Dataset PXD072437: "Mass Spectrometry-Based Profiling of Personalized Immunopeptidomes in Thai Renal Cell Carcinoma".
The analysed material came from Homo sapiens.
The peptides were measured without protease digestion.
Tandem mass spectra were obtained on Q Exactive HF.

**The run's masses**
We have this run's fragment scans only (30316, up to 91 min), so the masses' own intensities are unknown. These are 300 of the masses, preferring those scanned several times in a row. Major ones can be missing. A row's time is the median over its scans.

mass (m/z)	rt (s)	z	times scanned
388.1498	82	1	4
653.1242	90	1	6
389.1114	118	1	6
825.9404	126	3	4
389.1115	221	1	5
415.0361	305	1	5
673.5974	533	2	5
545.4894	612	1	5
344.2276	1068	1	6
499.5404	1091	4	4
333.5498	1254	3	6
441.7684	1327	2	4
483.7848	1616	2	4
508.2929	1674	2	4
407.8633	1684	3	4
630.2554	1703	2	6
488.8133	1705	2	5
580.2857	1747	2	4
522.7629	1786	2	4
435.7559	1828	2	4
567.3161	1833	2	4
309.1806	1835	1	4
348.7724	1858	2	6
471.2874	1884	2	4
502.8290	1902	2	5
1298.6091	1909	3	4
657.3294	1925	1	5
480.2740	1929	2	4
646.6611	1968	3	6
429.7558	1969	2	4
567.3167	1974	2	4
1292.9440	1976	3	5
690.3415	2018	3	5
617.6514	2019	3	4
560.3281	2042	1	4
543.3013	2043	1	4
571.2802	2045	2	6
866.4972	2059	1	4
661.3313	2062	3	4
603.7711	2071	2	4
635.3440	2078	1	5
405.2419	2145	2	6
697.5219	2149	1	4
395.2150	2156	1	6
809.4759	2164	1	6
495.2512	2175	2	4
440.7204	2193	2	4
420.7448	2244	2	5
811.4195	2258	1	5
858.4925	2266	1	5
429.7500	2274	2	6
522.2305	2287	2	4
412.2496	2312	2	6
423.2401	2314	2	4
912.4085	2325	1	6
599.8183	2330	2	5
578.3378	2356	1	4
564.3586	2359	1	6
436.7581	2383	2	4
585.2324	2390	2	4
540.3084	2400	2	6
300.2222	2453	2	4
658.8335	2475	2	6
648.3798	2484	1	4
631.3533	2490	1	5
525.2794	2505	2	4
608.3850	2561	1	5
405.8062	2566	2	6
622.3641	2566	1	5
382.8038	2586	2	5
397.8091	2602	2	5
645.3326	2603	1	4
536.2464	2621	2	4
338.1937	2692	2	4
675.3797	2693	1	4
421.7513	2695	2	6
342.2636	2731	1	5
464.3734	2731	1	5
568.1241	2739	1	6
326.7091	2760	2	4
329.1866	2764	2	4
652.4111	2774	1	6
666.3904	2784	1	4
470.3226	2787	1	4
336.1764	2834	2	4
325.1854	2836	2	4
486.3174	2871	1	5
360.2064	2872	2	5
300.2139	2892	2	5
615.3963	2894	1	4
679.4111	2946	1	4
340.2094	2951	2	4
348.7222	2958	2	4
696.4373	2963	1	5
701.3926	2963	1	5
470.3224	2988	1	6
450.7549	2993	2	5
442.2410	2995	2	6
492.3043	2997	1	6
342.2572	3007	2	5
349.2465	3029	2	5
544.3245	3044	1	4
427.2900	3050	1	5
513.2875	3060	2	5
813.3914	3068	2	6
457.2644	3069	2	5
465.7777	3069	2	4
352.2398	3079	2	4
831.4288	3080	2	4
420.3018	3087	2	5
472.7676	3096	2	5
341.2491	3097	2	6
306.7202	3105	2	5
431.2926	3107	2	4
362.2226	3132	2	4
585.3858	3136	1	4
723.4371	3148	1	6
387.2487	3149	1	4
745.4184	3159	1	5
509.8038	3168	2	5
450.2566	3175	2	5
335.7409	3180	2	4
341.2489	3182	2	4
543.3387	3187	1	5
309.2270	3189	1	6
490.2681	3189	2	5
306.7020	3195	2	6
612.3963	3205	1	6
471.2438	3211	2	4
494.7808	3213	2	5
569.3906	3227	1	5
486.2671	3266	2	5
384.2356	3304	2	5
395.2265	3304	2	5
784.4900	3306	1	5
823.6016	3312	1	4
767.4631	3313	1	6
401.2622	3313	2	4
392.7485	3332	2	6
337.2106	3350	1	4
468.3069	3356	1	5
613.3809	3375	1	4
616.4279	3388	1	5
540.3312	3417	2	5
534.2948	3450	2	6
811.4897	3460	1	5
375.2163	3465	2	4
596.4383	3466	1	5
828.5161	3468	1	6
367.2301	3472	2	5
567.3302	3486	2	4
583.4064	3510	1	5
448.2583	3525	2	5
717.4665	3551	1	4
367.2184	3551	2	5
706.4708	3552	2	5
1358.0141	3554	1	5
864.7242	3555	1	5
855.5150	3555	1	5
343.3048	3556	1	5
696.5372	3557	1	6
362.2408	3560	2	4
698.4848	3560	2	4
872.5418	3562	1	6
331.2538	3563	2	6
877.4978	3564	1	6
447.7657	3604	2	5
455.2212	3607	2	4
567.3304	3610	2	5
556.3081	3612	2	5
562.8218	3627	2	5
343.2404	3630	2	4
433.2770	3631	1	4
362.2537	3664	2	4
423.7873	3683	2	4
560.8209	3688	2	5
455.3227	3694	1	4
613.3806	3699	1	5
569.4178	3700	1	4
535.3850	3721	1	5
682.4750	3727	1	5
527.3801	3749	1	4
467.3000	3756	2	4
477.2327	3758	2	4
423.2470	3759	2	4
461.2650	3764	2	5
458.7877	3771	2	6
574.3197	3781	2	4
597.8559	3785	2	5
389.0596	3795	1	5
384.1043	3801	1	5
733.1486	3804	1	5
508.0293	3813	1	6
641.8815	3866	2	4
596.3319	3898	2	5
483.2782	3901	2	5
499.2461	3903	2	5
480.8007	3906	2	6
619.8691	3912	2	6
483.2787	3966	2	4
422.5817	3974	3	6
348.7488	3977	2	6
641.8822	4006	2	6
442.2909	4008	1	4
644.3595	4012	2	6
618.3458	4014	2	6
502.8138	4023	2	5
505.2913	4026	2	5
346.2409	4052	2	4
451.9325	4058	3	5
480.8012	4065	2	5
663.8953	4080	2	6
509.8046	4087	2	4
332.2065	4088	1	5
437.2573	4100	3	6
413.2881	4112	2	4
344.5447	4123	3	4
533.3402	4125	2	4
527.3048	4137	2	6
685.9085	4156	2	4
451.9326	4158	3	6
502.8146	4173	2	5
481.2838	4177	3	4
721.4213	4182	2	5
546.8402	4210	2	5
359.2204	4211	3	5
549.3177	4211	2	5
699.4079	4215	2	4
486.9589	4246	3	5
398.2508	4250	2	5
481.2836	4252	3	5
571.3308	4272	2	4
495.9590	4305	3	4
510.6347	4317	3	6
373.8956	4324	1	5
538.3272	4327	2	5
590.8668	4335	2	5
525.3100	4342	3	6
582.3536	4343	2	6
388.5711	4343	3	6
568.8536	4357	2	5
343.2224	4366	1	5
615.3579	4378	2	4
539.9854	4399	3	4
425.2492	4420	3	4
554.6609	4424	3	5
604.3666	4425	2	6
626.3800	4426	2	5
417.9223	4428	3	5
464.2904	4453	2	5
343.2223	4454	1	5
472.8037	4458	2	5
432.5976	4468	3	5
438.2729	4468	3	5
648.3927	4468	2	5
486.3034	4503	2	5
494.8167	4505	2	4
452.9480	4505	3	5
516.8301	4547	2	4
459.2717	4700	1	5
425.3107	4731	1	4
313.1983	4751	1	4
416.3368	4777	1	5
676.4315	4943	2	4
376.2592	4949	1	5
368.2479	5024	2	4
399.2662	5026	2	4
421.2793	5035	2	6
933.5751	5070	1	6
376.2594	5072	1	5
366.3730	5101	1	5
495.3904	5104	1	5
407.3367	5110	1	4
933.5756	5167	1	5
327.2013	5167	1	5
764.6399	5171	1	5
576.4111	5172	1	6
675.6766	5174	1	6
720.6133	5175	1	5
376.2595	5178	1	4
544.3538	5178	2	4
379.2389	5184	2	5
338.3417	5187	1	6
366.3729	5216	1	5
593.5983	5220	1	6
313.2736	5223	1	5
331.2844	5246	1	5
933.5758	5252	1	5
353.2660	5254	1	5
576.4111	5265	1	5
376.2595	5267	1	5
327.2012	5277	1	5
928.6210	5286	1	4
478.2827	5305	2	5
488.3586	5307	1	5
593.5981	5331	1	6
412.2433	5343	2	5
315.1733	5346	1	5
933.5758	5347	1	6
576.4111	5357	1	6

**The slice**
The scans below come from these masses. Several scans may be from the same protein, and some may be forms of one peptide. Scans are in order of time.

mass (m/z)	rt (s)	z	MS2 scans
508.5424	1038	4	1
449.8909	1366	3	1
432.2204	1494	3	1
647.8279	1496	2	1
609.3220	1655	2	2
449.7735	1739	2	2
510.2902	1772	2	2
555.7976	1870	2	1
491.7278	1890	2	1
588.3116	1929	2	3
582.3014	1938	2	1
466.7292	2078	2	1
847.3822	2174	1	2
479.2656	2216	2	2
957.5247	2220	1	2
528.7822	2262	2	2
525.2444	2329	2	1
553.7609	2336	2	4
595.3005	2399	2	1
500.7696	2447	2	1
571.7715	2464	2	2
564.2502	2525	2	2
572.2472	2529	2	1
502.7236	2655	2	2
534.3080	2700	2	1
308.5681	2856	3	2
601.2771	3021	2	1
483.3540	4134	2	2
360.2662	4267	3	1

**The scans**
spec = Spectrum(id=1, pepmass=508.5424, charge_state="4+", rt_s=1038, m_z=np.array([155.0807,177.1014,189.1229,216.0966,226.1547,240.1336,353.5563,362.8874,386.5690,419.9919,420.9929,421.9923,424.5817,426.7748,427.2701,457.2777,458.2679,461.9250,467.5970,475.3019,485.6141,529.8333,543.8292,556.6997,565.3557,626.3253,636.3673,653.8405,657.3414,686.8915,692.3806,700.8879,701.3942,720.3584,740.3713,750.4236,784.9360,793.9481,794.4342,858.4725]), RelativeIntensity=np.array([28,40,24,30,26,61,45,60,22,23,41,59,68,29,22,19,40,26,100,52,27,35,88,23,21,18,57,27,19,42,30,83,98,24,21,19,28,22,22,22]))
Assigned peaks: y2 = 189.1229 | b7^2 = 426.7748 | b8^2 = 475.3019 | b9^2 = 543.8292 | b9^3 = 362.8874 | b10^3 = 386.5690 | b11^2 = 636.3673 | b11^3 = 424.5817 | b12^2 = 700.8879 | b12^3 = 467.5970 | b13^2 = 750.4236 | b14^2 = 793.9481 | b12-NH3^2 = 692.3806 | b14-H2O^2 = 784.9360 | internal-SQ = 216.0966 | internal-SQKI = 457.2777 | b12^2 isotope = 701.3942
Suggested sequence: ELRARLLPHANEVSQKIG [very likely, 95%]

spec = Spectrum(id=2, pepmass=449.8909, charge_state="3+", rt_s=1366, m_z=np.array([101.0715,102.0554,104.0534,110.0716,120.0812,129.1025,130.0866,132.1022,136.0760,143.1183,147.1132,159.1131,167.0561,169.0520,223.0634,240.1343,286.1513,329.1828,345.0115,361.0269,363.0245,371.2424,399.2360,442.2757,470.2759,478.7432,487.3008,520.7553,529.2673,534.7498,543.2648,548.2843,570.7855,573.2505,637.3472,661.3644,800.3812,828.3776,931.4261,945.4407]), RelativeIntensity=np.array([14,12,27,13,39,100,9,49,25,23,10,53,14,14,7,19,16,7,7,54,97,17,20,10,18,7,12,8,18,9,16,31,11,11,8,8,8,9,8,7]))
Assigned peaks: y1 = 132.1022 | y4 = 548.2843 | y5 = 661.3644 | b3 = 329.1828 | b5 = 573.2505 | b7 = 800.3812 | b8^2 = 478.7432 | b9^2 = 543.2648 | b2-H2O = 240.1343 | b9-NH3^2 = 534.7498 | internal-IRE = 399.2360 | imm E = 102.0554 | imm M = 104.0534
Suggested sequence: KEAEDNIREML [near certain, 99%]

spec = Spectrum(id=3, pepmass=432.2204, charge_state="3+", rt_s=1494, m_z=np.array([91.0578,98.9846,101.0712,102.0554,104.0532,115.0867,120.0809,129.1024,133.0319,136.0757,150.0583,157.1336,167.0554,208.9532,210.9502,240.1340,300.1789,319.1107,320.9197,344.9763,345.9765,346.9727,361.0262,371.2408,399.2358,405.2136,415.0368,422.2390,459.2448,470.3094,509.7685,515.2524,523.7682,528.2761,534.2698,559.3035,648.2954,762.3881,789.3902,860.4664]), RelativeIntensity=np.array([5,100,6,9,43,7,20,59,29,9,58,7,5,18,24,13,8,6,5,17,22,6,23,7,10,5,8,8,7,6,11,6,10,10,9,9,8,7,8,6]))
Assigned peaks: y1 = 150.0583 | y4 = 534.2698 | y6 = 762.3881 | b3 = 405.2136 | b5 = 648.2954 | b7^2 = 459.2448 | b8^2 = 523.7682 | b2-H2O = 240.1340 | internal-LRE = 399.2358 | imm Q = 101.0712 | imm E = 102.0554 | imm M = 104.0532 | imm F = 120.0809
Suggested sequence: KEFQDLREVM [near certain, 99%]

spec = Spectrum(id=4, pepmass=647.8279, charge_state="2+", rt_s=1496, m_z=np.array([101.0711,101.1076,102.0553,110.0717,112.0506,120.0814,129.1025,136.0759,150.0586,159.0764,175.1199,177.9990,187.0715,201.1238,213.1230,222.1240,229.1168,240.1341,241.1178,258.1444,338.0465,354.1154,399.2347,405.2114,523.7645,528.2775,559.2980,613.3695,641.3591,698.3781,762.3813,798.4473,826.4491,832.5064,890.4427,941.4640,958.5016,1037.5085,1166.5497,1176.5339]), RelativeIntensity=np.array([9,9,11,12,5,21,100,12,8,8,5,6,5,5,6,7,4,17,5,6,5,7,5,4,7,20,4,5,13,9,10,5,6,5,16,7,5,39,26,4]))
The same neutral mass as scan 3, in a different charge state and at about the same time. The peaks in common include scan 3's b3, b8^2, y1 and y6.
Assigned peaks: y1 = 150.0586 | y6 = 762.3813 | y7 = 890.4427 | y8 = 1037.5085 | y9 = 1166.5497 | b2 = 258.1444 | b3 = 405.2114 | b8^2 = 523.7645 | b2-H2O = 240.1341 | b2-NH3 = 241.1178 | a1 = 101.1076 | internal-LRE = 399.2347 | imm Q = 101.0711 | imm E = 102.0553 | imm F = 120.0814
Suggested sequence: KEFQDLREVM [near certain, 99%]

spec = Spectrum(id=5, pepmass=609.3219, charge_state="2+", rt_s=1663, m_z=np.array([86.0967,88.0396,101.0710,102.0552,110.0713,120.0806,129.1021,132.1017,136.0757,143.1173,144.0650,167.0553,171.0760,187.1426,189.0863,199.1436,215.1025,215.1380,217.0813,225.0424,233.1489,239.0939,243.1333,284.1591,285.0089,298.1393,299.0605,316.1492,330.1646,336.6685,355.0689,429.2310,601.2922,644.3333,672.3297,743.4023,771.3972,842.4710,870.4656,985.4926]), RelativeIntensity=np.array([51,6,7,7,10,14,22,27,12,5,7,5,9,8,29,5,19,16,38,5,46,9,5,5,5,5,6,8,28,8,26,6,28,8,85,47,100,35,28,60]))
Assigned peaks: y1 = 132.1017 | y2 = 233.1489 | b5 = 601.2922 | b6 = 672.3297 | b6^2 = 336.6685 | b7 = 771.3972 | b8 = 870.4656 | b9 = 985.4926 | y2-H2O = 215.1380 | y3-H2O = 330.1646 | y4-H2O = 429.2310 | a6 = 644.3333 | a7 = 743.4023 | a8 = 842.4710 | internal-SE-CO = 189.0863 | internal-VV = 199.1436 | internal-VD = 215.1025 | internal-SE = 217.0813 | internal-EVS-H2O = 298.1393 | internal-EVS = 316.1492 | imm L/I = 86.0967 | imm D = 88.0396 | imm E = 102.0552
Suggested sequence: REVSEAVVDTL [near certain, 99%]

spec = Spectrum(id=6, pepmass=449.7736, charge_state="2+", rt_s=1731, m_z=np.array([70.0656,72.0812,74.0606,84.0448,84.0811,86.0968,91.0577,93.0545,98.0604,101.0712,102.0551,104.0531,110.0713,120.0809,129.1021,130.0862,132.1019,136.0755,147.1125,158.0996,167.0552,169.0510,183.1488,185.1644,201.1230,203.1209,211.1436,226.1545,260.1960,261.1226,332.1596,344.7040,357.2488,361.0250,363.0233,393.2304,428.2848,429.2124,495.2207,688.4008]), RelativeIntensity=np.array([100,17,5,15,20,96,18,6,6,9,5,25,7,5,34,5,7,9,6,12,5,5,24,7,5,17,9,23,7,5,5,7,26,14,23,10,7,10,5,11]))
Assigned peaks: y1 = 132.1019 | y2 = 260.1960 | y3 = 357.2488 | y4 = 428.2848 | y6 = 688.4008 | y6^2 = 344.7040 | y7^2 = 393.2304 | b2 = 211.1436 | a2 = 183.1488 | internal-PK = 226.1545 | internal-PY = 261.1226 | internal-PYA = 332.1596 | internal-PPYA = 429.2124 | imm P = 70.0656 | imm K-NH3 = 84.0811 | imm L/I = 86.0968 | imm Y = 136.0755
Suggested sequence: LPPYAPKL [near certain, 99%]

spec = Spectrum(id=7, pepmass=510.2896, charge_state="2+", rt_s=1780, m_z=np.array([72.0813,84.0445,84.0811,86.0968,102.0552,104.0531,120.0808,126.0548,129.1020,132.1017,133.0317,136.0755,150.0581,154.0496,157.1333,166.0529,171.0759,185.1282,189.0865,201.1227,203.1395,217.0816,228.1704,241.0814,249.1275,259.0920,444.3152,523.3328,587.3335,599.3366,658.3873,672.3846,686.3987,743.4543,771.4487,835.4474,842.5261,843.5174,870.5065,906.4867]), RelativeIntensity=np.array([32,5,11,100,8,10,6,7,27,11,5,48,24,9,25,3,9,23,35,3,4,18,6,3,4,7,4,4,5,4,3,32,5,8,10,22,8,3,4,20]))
Assigned peaks: y1 = 150.0581 | y2 = 249.1275 | y7 = 835.4474 | y8 = 906.4867 | b2 = 185.1282 | b6 = 672.3846 | b7 = 771.4487 | a2 = 157.1333 | a7 = 743.4543 | internal-PRAVV = 523.3328 | imm V = 72.0813 | imm L/I = 86.0968 | imm M = 104.0531 | imm Y = 136.0755
Suggested sequence: IAYPRAVVM [near certain, 99%]

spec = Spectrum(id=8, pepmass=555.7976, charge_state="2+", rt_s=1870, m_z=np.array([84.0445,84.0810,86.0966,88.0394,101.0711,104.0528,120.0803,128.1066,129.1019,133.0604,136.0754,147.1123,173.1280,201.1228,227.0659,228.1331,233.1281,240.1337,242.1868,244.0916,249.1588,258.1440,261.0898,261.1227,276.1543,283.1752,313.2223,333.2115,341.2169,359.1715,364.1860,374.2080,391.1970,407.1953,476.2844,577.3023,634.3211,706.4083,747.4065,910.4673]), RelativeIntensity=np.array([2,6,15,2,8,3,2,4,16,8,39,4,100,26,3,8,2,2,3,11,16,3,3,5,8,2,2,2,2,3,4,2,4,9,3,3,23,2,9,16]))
Assigned peaks: y1 = 147.1123 | y2 = 276.1543 | y3 = 407.1953 | y5 = 577.3023 | y6 = 634.3211 | y7 = 747.4065 | y7^2 = 374.2080 | y8 = 910.4673 | b2 = 201.1228 | b3 = 364.1860 | y1-H2O = 129.1019 | y2-H2O = 258.1440 | a2 = 173.1280 | internal-IGG = 228.1331 | internal-ME = 261.0898 | internal-IGGL = 341.2169 | internal-GGLM = 359.1715 | internal-YIGG = 391.1970 | imm E-H2O = 84.0445 | imm K-NH3 = 84.0810 | imm L/I = 86.0966 | imm M = 104.0528 | imm Y = 136.0754
Suggested sequence: TVYIGGLMEK [near certain, 99%]

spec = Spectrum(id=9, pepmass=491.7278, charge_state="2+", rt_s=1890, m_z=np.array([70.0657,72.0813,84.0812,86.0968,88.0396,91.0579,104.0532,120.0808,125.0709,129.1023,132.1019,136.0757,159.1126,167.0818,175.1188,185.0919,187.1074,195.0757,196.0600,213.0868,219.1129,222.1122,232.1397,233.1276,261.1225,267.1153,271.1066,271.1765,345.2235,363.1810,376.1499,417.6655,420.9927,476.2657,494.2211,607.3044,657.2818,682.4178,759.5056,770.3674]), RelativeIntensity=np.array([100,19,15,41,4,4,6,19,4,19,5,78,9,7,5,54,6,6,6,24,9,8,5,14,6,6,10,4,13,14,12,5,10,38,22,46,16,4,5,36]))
Assigned peaks: y1 = 132.1019 | y3 = 345.2235 | y4 = 476.2657 | y5 = 607.3044 | y6 = 770.3674 | b2 = 213.0868 | b3 = 376.1499 | y2-NH3 = 271.1765 | b2-H2O = 195.0757 | b7-NH3^2 = 417.6655 | a1 = 88.0396 | a2 = 185.0919 | internal-PY-CO = 233.1276 | internal-PY = 261.1225 | imm P = 70.0657 | imm L/I = 86.0968 | imm M = 104.0532 | imm Y = 136.0757
Suggested sequence: DPYMMGRI [near certain, 99%]

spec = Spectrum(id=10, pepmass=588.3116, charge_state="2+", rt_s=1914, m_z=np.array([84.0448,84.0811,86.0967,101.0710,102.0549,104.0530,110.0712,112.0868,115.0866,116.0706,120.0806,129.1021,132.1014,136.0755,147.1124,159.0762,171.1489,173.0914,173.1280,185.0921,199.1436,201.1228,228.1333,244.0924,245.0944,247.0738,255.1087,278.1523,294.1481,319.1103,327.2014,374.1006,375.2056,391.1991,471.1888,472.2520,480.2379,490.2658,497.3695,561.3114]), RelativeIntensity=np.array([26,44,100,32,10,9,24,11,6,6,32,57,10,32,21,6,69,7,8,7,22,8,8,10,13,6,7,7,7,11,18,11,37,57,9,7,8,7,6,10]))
Assigned peaks: y1 = 147.1124 | y2 = 294.1481 | y3 = 391.1991 | y4 = 490.2658 | b2 = 199.1436 | b3 = 327.2014 | y1-H2O = 129.1021 | y8-H2O^2 = 480.2379 | a2 = 171.1489 | internal-VQ = 228.1333 | internal-QD = 244.0924 | internal-PM(ox) = 245.0944 | internal-DM = 247.0738 | imm Q-NH3 = 84.0448 | imm K-NH3 = 84.0811 | imm L/I = 86.0967 | imm Q = 101.0710 | imm M = 104.0530
Suggested sequence: VVQDMLVPM(ox)K [likely, 80%]; else VVQDM(ox)LVPMK [long shot, 15%]
The doubt is over which residue is modified.

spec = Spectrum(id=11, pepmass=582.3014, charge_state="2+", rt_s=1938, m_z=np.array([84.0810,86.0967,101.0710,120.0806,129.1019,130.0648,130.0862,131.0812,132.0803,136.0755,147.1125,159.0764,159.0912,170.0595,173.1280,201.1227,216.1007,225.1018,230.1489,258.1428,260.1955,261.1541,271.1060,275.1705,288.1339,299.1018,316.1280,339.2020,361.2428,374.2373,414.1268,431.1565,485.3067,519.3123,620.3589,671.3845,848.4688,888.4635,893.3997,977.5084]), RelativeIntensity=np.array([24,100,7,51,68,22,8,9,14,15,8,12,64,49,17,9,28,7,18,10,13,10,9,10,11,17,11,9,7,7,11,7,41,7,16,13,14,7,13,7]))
Assigned peaks: y2 = 260.1955 | y3 = 361.2428 | y5 = 519.3123 | y6 = 620.3589 | y8 = 848.4688 | y9 = 977.5084 | b2 = 316.1280 | b3 = 431.1565 | a2 = 288.1339 | imm K-NH3 = 84.0810 | imm L/I = 86.0967 | imm W = 159.0912
Suggested sequence: WEDITGTTKL [near certain, 99%]

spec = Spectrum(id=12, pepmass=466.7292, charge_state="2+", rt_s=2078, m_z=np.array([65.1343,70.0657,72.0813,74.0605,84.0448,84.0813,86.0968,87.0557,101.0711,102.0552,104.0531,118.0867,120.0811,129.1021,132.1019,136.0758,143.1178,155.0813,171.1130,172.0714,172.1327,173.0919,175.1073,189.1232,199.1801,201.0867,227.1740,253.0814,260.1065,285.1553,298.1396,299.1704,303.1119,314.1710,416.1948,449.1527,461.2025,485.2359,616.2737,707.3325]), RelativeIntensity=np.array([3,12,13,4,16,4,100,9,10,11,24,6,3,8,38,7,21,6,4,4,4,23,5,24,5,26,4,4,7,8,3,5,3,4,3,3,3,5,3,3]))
Assigned peaks: y1 = 132.1019 | y2 = 189.1232 | b2 = 201.0867 | b3 = 314.1710 | b5 = 485.2359 | b6 = 616.2737 | y2-H2O = 171.1130 | y3-H2O = 299.1704 | a2 = 173.0919 | internal-GN = 172.0714 | internal-MQ = 260.1065 | internal-LGN = 285.1553 | internal-GNM = 303.1119 | internal-LGNM = 416.1948 | imm E-H2O = 84.0448 | imm L/I = 86.0968 | imm N = 87.0557 | imm Q = 101.0711 | imm E = 102.0552 | imm M = 104.0531
Suggested sequence: AELGNMQGL [near certain, 99%]

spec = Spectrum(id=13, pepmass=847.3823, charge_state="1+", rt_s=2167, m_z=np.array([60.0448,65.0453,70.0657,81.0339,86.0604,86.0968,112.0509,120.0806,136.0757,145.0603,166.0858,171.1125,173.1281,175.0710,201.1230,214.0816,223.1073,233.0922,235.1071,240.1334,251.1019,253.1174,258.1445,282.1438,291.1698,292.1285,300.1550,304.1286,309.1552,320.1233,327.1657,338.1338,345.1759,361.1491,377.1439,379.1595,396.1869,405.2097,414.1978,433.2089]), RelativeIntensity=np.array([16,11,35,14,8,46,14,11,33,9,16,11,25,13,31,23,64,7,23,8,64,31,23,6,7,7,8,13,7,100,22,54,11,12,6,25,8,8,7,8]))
Assigned peaks: y1 = 166.0858 | y2 = 253.1174 | b2 = 251.1019 | b3 = 338.1338 | y2-H2O = 235.1071 | y4-H2O = 379.1595 | b4-H2O = 433.2089 | a1 = 60.0448 | a2 = 223.1073 | internal-GS = 145.0603 | internal-LG = 171.1125 | internal-SL-CO = 173.1281 | internal-SS = 175.0710 | internal-SL = 201.1230 | internal-SLG-H2O = 240.1334 | internal-SLG = 258.1445 | internal-SLGS = 345.1759 | imm L/I = 86.0968 | imm F = 120.0806 | imm Y = 136.0757
Suggested sequence: SYSLGSSF [near certain, 99%]

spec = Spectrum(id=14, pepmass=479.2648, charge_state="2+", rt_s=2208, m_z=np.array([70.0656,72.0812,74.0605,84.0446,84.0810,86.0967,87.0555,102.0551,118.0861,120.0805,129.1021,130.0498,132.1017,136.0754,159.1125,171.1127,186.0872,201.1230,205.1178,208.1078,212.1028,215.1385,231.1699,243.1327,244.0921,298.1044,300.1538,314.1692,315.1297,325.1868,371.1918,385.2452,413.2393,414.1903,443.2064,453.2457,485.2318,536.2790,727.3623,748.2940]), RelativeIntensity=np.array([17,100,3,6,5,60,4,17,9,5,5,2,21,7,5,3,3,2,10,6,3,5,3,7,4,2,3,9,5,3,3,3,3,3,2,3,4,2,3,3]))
Assigned peaks: y1 = 132.1017 | y2 = 231.1699 | b2 = 243.1327 | b3 = 314.1692 | b4 = 413.2393 | b7 = 727.3623 | a2 = 215.1385 | a4 = 385.2452 | internal-AV = 171.1127 | internal-AN = 186.0872 | internal-NE = 244.0921 | internal-EAV = 300.1538 | internal-ANE = 315.1297 | internal-EAVA = 371.1918 | imm V = 72.0812 | imm E-H2O = 84.0446 | imm L/I = 86.0967 | imm N = 87.0555 | imm E = 102.0551
Suggested sequence: IEAVANEVL [very likely, 85%]; else IEQLNEVI [long shot, 10%]
Different peptides fit this precursor.

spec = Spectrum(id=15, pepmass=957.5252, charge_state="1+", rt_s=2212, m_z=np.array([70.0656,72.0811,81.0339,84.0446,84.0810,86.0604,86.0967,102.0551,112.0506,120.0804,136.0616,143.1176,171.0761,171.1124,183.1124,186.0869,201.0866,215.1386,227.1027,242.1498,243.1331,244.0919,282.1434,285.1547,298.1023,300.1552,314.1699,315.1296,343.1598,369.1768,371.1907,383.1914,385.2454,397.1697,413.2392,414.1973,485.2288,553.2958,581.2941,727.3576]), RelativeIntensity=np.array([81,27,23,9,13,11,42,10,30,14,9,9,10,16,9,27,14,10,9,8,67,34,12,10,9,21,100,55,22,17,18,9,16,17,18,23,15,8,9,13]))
The same neutral mass as scan 14, at another charge and at about the same time. Recurring here: scan 14's b2, b3, b4 and b7.
Assigned peaks: b2 = 243.1331 | b3 = 314.1699 | b4 = 413.2392 | b7 = 727.3576 | b6-NH3 = 581.2941 | a2 = 215.1386 | a4 = 385.2454 | internal-AVA = 242.1498 | internal-EAV-H2O = 282.1434 | internal-VAN = 285.1547 | internal-EAV = 300.1552 | internal-ANE = 315.1296 | internal-NEV = 343.1598 | internal-EAVA = 371.1907 | internal-VANE = 414.1973 | imm V = 72.0811 | imm E-H2O = 84.0446 | imm L/I = 86.0967 | imm E = 102.0551
Suggested sequence: IEAVANEVL [very likely, 95%]

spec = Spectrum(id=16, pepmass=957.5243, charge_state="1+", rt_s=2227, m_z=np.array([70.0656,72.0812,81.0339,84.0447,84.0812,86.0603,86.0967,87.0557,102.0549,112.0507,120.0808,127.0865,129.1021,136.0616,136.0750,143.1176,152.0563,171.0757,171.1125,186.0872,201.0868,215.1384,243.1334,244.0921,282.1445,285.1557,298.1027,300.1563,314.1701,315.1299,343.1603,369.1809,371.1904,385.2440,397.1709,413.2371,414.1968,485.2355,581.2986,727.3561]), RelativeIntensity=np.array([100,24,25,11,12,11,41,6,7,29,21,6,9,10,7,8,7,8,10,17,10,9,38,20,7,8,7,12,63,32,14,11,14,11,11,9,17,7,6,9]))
Same precursor as scan 15 and at about the same time. Recurring here: that scan's b2, b3, b4 and b7.
Assigned peaks: b2 = 243.1334 | b3 = 314.1701 | b4 = 413.2371 | b7 = 727.3561 | b6-NH3 = 581.2986 | a2 = 215.1384 | a4 = 385.2440 | internal-EAV-H2O = 282.1445 | internal-VAN = 285.1557 | internal-EAV = 300.1563 | internal-ANE = 315.1299 | internal-NEV = 343.1603 | internal-EAVA = 371.1904 | internal-VANE = 414.1968 | imm V = 72.0812 | imm E-H2O = 84.0447 | imm L/I = 86.0967 | imm N = 87.0557 | imm E = 102.0549
Suggested sequence: IEAVANEVL [very likely, 95%]

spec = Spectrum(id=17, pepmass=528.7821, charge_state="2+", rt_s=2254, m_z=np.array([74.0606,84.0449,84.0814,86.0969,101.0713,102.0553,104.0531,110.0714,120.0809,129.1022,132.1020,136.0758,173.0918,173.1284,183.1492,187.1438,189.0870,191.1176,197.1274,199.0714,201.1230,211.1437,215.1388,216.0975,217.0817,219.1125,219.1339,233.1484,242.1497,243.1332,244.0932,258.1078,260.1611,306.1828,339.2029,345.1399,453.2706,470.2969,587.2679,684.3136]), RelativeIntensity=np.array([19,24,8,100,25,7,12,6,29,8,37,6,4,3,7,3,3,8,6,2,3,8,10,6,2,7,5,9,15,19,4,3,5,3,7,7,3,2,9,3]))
Assigned peaks: y1 = 132.1020 | y2 = 260.1611 | y4 = 470.2969 | b2 = 243.1332 | b5 = 587.2679 | b6 = 684.3136 | y2-H2O = 242.1497 | y4-NH3 = 453.2706 | a2 = 215.1388 | internal-PL-CO = 183.1492 | internal-ES-CO = 189.0870 | internal-ES-H2O = 199.0714 | internal-PL = 211.1437 | internal-SQ = 216.0975 | internal-ES = 217.0817 | internal-QE = 258.1078 | internal-PLQ = 339.2029 | internal-ESQ = 345.1399 | imm E-H2O = 84.0449 | imm L/I = 86.0969 | imm Q = 101.0713 | imm E = 102.0553
Suggested sequence: IESQEPLQL [very likely, 85%]; else ESQEPLIQL [long shot, 15%]
Different peptides fit this precursor.

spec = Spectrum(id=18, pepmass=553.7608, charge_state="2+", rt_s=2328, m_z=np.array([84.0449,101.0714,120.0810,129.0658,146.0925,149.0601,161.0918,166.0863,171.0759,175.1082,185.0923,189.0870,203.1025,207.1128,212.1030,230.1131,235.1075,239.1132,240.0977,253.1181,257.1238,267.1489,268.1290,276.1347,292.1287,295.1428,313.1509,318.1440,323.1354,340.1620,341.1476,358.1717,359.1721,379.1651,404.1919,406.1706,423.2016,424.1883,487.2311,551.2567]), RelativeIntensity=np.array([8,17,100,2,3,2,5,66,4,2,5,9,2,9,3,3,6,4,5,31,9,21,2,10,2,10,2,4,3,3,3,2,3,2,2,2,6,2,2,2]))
Assigned peaks: y1 = 166.0863 | y2 = 253.1181 | b2 = 295.1428 | b3 = 423.2016 | b4 = 551.2567 | y2-H2O = 235.1075 | b3-NH3 = 406.1706 | a2 = 267.1489 | internal-TS-CO = 161.0918 | internal-TS-H2O = 171.0759 | internal-TT-CO = 175.1082 | internal-TT-H2O = 185.0923 | internal-TS = 189.0870 | internal-TT = 203.1025 | internal-QT-H2O = 212.1030 | internal-QT = 230.1131 | internal-QQ = 257.1238 | internal-FQ = 276.1347 | internal-QQT-H2O = 340.1620 | internal-QQT = 358.1717 | internal-FQQ = 404.1919 | imm Q-NH3 = 84.0449 | imm Q = 101.0714 | imm F = 120.0810
Suggested sequence: FFQQTTTSF [very likely, 85%]

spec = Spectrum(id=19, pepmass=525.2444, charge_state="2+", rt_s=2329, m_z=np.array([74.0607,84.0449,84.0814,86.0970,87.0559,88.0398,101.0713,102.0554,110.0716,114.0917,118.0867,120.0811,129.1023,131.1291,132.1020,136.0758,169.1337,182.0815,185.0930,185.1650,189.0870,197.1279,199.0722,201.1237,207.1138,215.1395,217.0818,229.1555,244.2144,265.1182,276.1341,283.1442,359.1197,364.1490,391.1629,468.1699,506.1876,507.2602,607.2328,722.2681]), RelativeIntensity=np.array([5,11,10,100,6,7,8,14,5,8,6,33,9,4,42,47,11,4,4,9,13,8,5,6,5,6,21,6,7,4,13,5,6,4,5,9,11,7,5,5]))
Assigned peaks: y1 = 132.1020 | b2 = 217.0818 | b3 = 364.1490 | b5 = 607.2328 | b6 = 722.2681 | y1-H2O = 114.0917 | b2-H2O = 199.0722 | a2 = 189.0870 | internal-PV-CO = 169.1337 | internal-PV = 197.1279 | internal-FQ = 276.1341 | internal-QDD = 359.1197 | internal-FQD = 391.1629 | internal-FQDD = 506.1876 | imm E-H2O = 84.0449 | imm L/I = 86.0970 | imm D = 88.0398 | imm Q = 101.0713 | imm E = 102.0554 | imm F = 120.0811
Suggested sequence: SEFQDDPVL [near certain, 99%]

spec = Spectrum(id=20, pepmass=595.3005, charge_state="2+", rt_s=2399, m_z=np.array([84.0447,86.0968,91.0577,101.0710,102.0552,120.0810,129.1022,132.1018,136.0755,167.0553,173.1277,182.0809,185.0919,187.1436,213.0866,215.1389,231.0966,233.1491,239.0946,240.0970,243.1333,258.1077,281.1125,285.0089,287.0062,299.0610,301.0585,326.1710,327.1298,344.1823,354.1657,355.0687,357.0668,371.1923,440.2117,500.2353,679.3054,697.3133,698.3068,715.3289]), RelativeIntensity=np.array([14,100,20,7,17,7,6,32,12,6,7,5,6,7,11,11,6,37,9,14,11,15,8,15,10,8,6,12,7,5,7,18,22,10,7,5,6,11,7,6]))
Assigned peaks: y1 = 132.1018 | y2 = 233.1491 | b2 = 258.1077 | b3 = 371.1923 | b4 = 500.2353 | b6 = 715.3289 | y2-H2O = 215.1389 | y3-H2O = 344.1823 | b2-H2O = 240.0970 | b3-NH3 = 354.1657 | b6-H2O = 697.3133 | a1 = 101.0710 | internal-ET-H2O = 213.0866 | internal-ET = 231.0966 | internal-EI = 243.1333 | imm E-H2O = 84.0447 | imm L/I = 86.0968 | imm E = 102.0552
Suggested sequence: QEIEQSIETL [near certain, 99%]

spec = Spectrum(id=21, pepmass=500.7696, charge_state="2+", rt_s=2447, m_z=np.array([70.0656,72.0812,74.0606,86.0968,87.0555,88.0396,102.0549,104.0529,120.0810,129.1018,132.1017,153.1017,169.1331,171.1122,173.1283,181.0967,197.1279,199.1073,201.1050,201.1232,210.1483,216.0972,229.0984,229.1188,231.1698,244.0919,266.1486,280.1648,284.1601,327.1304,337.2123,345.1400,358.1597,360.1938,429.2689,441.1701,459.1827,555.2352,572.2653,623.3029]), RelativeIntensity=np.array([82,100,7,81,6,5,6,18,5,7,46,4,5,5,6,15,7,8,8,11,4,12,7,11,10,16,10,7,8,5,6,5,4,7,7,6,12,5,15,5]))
Assigned peaks: y1 = 132.1017 | y2 = 231.1698 | y4 = 429.2689 | b2 = 244.0919 | b3 = 345.1400 | b4 = 459.1827 | b5 = 572.2653 | b3-H2O = 327.1304 | b4-H2O = 441.1701 | b5-NH3 = 555.2352 | a1 = 87.0555 | a2 = 216.0972 | internal-PT-CO = 171.1122 | internal-TV-CO = 173.1283 | internal-PT-H2O = 181.0967 | internal-PT = 199.1073 | internal-TV = 201.1232 | imm P = 70.0656 | imm V = 72.0812 | imm T = 74.0606 | imm L/I = 86.0968 | imm E = 102.0549
Suggested sequence: NETNIPTVL [near certain, 99%]

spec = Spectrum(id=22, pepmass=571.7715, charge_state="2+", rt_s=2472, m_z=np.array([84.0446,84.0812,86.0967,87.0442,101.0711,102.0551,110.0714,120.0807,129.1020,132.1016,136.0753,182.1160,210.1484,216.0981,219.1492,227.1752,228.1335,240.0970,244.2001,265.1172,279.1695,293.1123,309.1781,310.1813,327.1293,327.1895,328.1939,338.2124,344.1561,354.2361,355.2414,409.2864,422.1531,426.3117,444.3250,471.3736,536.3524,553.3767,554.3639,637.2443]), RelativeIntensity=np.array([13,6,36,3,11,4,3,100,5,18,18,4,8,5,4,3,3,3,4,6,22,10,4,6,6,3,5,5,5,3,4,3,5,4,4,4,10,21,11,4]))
Assigned peaks: y1 = 132.1016 | y2 = 279.1695 | b2 = 293.1123 | b3 = 422.1531 | b5 = 637.2443 | a2 = 265.1172 | internal-SQ = 216.0981 | internal-QV = 228.1335 | internal-SQQ = 344.1561 | imm E-H2O = 84.0446 | imm L/I = 86.0967 | imm Q = 101.0711 | imm E = 102.0551 | imm F = 120.0807 | imm Y = 136.0753
Suggested sequence: YEESQQVFL [near certain, 99%]

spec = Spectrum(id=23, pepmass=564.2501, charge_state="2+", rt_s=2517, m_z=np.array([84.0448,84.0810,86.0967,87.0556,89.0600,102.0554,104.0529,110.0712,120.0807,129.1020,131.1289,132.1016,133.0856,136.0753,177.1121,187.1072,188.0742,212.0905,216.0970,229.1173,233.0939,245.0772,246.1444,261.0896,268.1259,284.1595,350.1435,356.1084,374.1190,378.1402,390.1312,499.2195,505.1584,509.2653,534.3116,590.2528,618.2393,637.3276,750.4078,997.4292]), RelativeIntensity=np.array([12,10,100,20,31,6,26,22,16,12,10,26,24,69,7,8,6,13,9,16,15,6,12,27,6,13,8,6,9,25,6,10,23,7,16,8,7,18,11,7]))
Assigned peaks: y1 = 132.1016 | y2 = 246.1444 | b2 = 261.0896 | b3 = 390.1312 | b4 = 505.1584 | b5 = 618.2393 | y2-NH3 = 229.1173 | a2 = 233.0939 | internal-TN = 216.0970 | internal-ED = 245.0772 | internal-EED-H2O = 356.1084 | internal-EED = 374.1190 | imm E-H2O = 84.0448 | imm L/I = 86.0967 | imm N = 87.0556 | imm E = 102.0554 | imm M = 104.0529 | imm Y = 136.0753
Suggested sequence: MEEDIYTNL [near certain, 99%]

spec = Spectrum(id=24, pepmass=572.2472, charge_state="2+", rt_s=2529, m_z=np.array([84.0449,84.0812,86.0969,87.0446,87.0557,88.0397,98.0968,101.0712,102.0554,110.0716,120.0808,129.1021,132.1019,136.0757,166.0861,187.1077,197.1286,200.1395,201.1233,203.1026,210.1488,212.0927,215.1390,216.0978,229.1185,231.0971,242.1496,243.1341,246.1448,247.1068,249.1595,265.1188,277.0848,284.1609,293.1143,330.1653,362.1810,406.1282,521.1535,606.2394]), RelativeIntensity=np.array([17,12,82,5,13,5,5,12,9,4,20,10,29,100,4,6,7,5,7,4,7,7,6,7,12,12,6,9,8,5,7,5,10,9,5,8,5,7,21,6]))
Against scan 23, this peptide measures about 15.99 Da heavier. The peaks in common include scan 23's y1 and y2. Moved by the same mass: scan 23's b2 to 277.0848, b3 to 406.1282, b4 to 521.1535.
Assigned peaks: y1 = 132.1019 | y2 = 246.1448 | b2 = 277.0848 | b3 = 406.1282 | b4 = 521.1535 | y2-NH3 = 229.1185 | y3-NH3 = 330.1653 | internal-TN = 216.0978 | internal-YT-H2O = 247.1068 | internal-YT = 265.1188 | imm E-H2O = 84.0449 | imm L/I = 86.0969 | imm N = 87.0557 | imm D = 88.0397 | imm E = 102.0554 | imm Y = 136.0757
Suggested sequence: M(ox)EEDIYTNL [near certain, 99%]

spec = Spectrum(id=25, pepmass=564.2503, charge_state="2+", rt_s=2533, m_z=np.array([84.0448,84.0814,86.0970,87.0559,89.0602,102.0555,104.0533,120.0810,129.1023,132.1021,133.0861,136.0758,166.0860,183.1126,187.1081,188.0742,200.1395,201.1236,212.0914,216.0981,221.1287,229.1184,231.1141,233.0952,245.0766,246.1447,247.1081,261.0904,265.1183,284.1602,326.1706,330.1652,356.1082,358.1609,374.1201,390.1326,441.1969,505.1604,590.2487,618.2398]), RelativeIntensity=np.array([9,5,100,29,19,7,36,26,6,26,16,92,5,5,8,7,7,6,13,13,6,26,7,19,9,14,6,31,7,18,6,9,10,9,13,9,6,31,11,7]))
Same precursor as scan 23 and at about the same time. Recurring here: that scan's b2, b3, b4, b5, y1 and y2.
Assigned peaks: y1 = 132.1021 | y2 = 246.1447 | b2 = 261.0904 | b3 = 390.1326 | b4 = 505.1604 | b5 = 618.2398 | y2-NH3 = 229.1184 | y3-NH3 = 330.1652 | a2 = 233.0952 | a5 = 590.2487 | internal-TN = 216.0981 | internal-ED = 245.0766 | internal-YT-H2O = 247.1081 | internal-YT = 265.1183 | internal-EED-H2O = 356.1082 | internal-EDI = 358.1609 | internal-EED = 374.1201 | imm E-H2O = 84.0448 | imm L/I = 86.0970 | imm N = 87.0559 | imm E = 102.0555 | imm M = 104.0533 | imm Y = 136.0758
Suggested sequence: MEEDIYTNL [near certain, 99%]

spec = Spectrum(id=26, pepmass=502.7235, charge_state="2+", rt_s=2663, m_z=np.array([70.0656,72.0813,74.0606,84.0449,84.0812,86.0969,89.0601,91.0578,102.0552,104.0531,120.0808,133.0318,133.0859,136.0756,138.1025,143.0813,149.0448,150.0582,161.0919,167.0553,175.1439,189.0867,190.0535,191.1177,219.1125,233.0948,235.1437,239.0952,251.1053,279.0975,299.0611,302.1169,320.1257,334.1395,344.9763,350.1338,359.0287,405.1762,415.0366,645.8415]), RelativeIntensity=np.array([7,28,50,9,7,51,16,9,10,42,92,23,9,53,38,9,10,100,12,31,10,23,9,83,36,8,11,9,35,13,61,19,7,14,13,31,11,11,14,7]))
Assigned peaks: y1 = 150.0582 | y2 = 251.1053 | b2 = 219.1125 | b4 = 405.1762 | y2-H2O = 233.0948 | y3-H2O = 320.1257 | a2 = 191.1177 | internal-ST-CO = 161.0919 | internal-ST = 189.0867 | internal-DY = 279.0975 | internal-FAD = 334.1395 | internal-ADY = 350.1338 | imm V = 72.0813 | imm T = 74.0606 | imm M = 104.0531 | imm F = 120.0808 | imm Y = 136.0756
Suggested sequence: AFADYVSTM [near certain, 98%]

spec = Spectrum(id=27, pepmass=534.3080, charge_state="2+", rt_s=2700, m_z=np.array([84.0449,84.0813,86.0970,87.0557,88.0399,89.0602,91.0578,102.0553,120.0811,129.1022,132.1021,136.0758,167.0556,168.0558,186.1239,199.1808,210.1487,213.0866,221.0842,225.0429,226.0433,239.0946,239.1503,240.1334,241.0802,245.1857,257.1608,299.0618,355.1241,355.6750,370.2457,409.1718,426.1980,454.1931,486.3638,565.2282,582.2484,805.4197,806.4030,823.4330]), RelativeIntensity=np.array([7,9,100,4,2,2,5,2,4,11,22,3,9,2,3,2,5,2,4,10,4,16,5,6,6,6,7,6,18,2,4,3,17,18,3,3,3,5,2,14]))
Assigned peaks: y1 = 132.1021 | y2 = 245.1857 | y4 = 486.3638 | b2 = 241.0802 | b3 = 355.1241 | b4 = 454.1931 | b5 = 582.2484 | b6^2 = 355.6750 | b7 = 823.4330 | b5-NH3 = 565.2282 | b7-H2O = 805.4197 | b7-NH3 = 806.4030 | a1 = 84.0449 | a2 = 213.0866 | a4 = 426.1980 | internal-QK = 257.1608 | internal-QKI = 370.2457 | imm K-NH3 = 84.0813 | imm L/I = 86.0970 | imm N = 87.0557 | imm E = 102.0553
Suggested sequence: (pyro)-QENVQKIIL [near certain, 99%]

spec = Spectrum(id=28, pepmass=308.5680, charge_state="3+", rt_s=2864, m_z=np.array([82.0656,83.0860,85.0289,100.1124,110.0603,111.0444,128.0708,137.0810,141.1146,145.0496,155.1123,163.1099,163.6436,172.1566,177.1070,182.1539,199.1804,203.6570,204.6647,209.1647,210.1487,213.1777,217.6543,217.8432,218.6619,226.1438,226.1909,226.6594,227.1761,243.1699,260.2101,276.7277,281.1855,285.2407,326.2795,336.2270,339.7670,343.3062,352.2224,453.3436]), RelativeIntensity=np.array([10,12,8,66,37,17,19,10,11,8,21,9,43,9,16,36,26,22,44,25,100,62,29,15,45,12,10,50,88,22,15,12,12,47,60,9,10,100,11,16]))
Assigned peaks: b2 = 227.1761 | b4 = 453.3436 | b2-H2O = 209.1647 | a2 = 199.1804
Suggested sequence: LLLLLLLL [long shot, 15%]; else IILLLLLI [long shot, 5%]; else ILLLLLII [long shot, 5%]
The sequence fits with Ile and with Leu.

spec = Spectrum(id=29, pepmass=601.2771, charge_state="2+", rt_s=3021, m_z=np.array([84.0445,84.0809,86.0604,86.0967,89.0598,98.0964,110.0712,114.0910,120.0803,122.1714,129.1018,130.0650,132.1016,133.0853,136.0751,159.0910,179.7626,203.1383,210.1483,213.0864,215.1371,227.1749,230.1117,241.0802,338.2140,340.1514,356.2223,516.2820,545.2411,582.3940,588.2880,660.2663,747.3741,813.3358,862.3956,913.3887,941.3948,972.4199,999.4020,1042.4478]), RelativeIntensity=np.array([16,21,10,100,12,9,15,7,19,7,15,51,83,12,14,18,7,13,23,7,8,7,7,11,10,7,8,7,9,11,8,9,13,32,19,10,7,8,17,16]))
Assigned peaks: y1 = 132.1016 | y2 = 203.1383 | y6 = 747.3741 | y7 = 862.3956 | b2 = 241.0802 | b3 = 340.1514 | b7 = 813.3358 | b8 = 999.4020 | y1-H2O = 114.0910 | a1 = 84.0445 | a2 = 213.0864 | internal-SRDW = 545.2411 | imm L/I = 86.0967 | imm W = 159.0910
Suggested sequence: (pyro)-QEVDSRDWAL [near certain, 99%]

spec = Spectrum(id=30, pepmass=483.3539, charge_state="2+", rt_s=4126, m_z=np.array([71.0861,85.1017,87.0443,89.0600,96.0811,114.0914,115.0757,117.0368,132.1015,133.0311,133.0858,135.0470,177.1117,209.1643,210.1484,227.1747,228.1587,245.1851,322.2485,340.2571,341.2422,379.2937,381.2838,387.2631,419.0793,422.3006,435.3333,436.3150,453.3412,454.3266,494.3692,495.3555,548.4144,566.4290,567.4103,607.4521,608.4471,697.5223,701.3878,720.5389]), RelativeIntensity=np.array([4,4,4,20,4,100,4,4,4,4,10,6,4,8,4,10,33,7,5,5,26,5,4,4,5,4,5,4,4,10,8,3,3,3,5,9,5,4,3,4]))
Assigned peaks: y1 = 132.1015 | y2 = 245.1851 | y6 = 697.5223 | b4 = 495.3555 | b5 = 608.4471 | y1-H2O = 114.0914 | y2-H2O = 227.1747 | y3-H2O = 340.2571 | y4-H2O = 453.3412
Suggested sequence: (ac)-LLLLLLLL [long shot, 20%]; else (ac)-IILLLLLI [long shot, 5%]; else (ac)-ILLLLLII [long shot, 5%]
The sequence fits with Ile and with Leu.

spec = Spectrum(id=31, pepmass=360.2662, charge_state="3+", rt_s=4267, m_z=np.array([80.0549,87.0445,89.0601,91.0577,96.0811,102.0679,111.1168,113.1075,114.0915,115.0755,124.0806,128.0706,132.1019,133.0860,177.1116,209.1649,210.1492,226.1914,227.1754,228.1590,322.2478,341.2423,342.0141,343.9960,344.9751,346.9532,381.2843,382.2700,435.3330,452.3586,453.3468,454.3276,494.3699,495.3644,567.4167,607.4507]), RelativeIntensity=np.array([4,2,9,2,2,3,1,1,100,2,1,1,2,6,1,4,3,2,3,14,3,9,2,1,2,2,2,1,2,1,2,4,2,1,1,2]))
Assigned peaks: y1 = 132.1019 | b3 = 382.2700 | y1-H2O = 114.0915 | y2-H2O = 227.1754 | y4-H2O = 453.3468
Suggested sequence: (ac)-LLLLLLLLL [long shot, 30%]; else (ac)-IILLLLLII [long shot, 10%]; else (ac)-LLILILLLL [long shot, 5%]; else (ac)-LILILLLLL [long shot, 5%]
The sequence fits with Ile and with Leu.

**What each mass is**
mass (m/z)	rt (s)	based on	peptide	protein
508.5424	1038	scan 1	ELRARLLPHANEVSQKIG	APOA4
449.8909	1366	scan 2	KEAEDNIREML	PFDN1
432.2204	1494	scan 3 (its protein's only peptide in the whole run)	KEFQDLREVM	GLE1 (rests on one peptide)
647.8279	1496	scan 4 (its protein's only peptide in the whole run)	KEFQDLREVM	GLE1 (rests on one peptide)
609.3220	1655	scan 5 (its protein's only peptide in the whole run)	REVSEAVVDTL	HSPG2 (rests on one peptide)
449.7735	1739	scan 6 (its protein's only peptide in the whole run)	LPPYAPKL	ZC3H6 (rests on one peptide)
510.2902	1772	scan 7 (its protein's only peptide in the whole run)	IAYPRAVVM	SLC6A13 (rests on one peptide)
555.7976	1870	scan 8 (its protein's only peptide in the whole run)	TVYIGGLMEK	UGT3A1 (rests on one peptide)
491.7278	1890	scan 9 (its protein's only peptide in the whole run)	DPYMMGRI	SEPHS1 (or a close relative) (rests on one peptide)
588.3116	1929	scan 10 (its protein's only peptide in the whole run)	VVQDMLVPM(ox)K (site uncertain)	DHCR24 (rests on one peptide)
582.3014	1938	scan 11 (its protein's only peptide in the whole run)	WEDITGTTKL	ANK1 (rests on one peptide)
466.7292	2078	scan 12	AELGNMQGL	KRT8 (or a close relative)
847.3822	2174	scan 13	SYSLGSSF	KRT8 (or a close relative)
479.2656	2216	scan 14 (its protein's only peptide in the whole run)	IEAVANEVL	LAMB1 (rests on one peptide)
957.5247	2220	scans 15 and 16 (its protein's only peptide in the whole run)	IEAVANEVL	LAMB1 (rests on one peptide)
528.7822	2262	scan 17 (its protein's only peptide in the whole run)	IESQEPLQL	PHIP (rests on one peptide)
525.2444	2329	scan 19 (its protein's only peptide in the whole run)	SEFQDDPVL	PROSER3 (rests on one peptide)
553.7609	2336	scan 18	FFQQTTTSF	SYNE2
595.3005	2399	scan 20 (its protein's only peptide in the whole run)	QEIEQSIETL	TNS1 (rests on one peptide)
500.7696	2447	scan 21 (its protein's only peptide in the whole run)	NETNIPTVL	AP3B2 (rests on one peptide)
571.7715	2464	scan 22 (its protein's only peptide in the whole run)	YEESQQVFL	SBNO2 (rests on one peptide)
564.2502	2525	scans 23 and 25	MEEDIYTNL	SYNE2
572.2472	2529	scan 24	M(ox)EEDIYTNL	SYNE2
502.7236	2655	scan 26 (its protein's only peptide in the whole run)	AFADYVSTM	LRRC41 (rests on one peptide)
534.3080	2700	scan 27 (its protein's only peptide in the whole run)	(pyro)-QENVQKIIL	C9orf72 (rests on one peptide)
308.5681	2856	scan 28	LLLLLLLL (only a guess)	SYNE2 (or a close relative), if the peptide is right
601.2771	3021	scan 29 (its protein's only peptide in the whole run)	(pyro)-QEVDSRDWAL	SETD7 (rests on one peptide)
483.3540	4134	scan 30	(ac)-LLLLLLLL (only a guess)	SYNE2 (or a close relative), if the peptide is right
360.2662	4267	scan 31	(ac)-LLLLLLLLL (only a guess)	SYNE2 (or a close relative), if the peptide is right

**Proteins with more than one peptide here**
- Scans 12 and 13: 2 peptides of Keratin, type II cytoskeletal 8 (KRT8, P05787). These scans cover residues 163-171 and 436-443 of its 483 residues.
- Scans 18, 23, 24 and 25: 2 peptides of Nesprin-2 (SYNE2, Q8WXH0). These scans cover residues 3367-3375 and 3598-3606 of its 6885 residues. Scans 28, 30 and 31 may belong here too.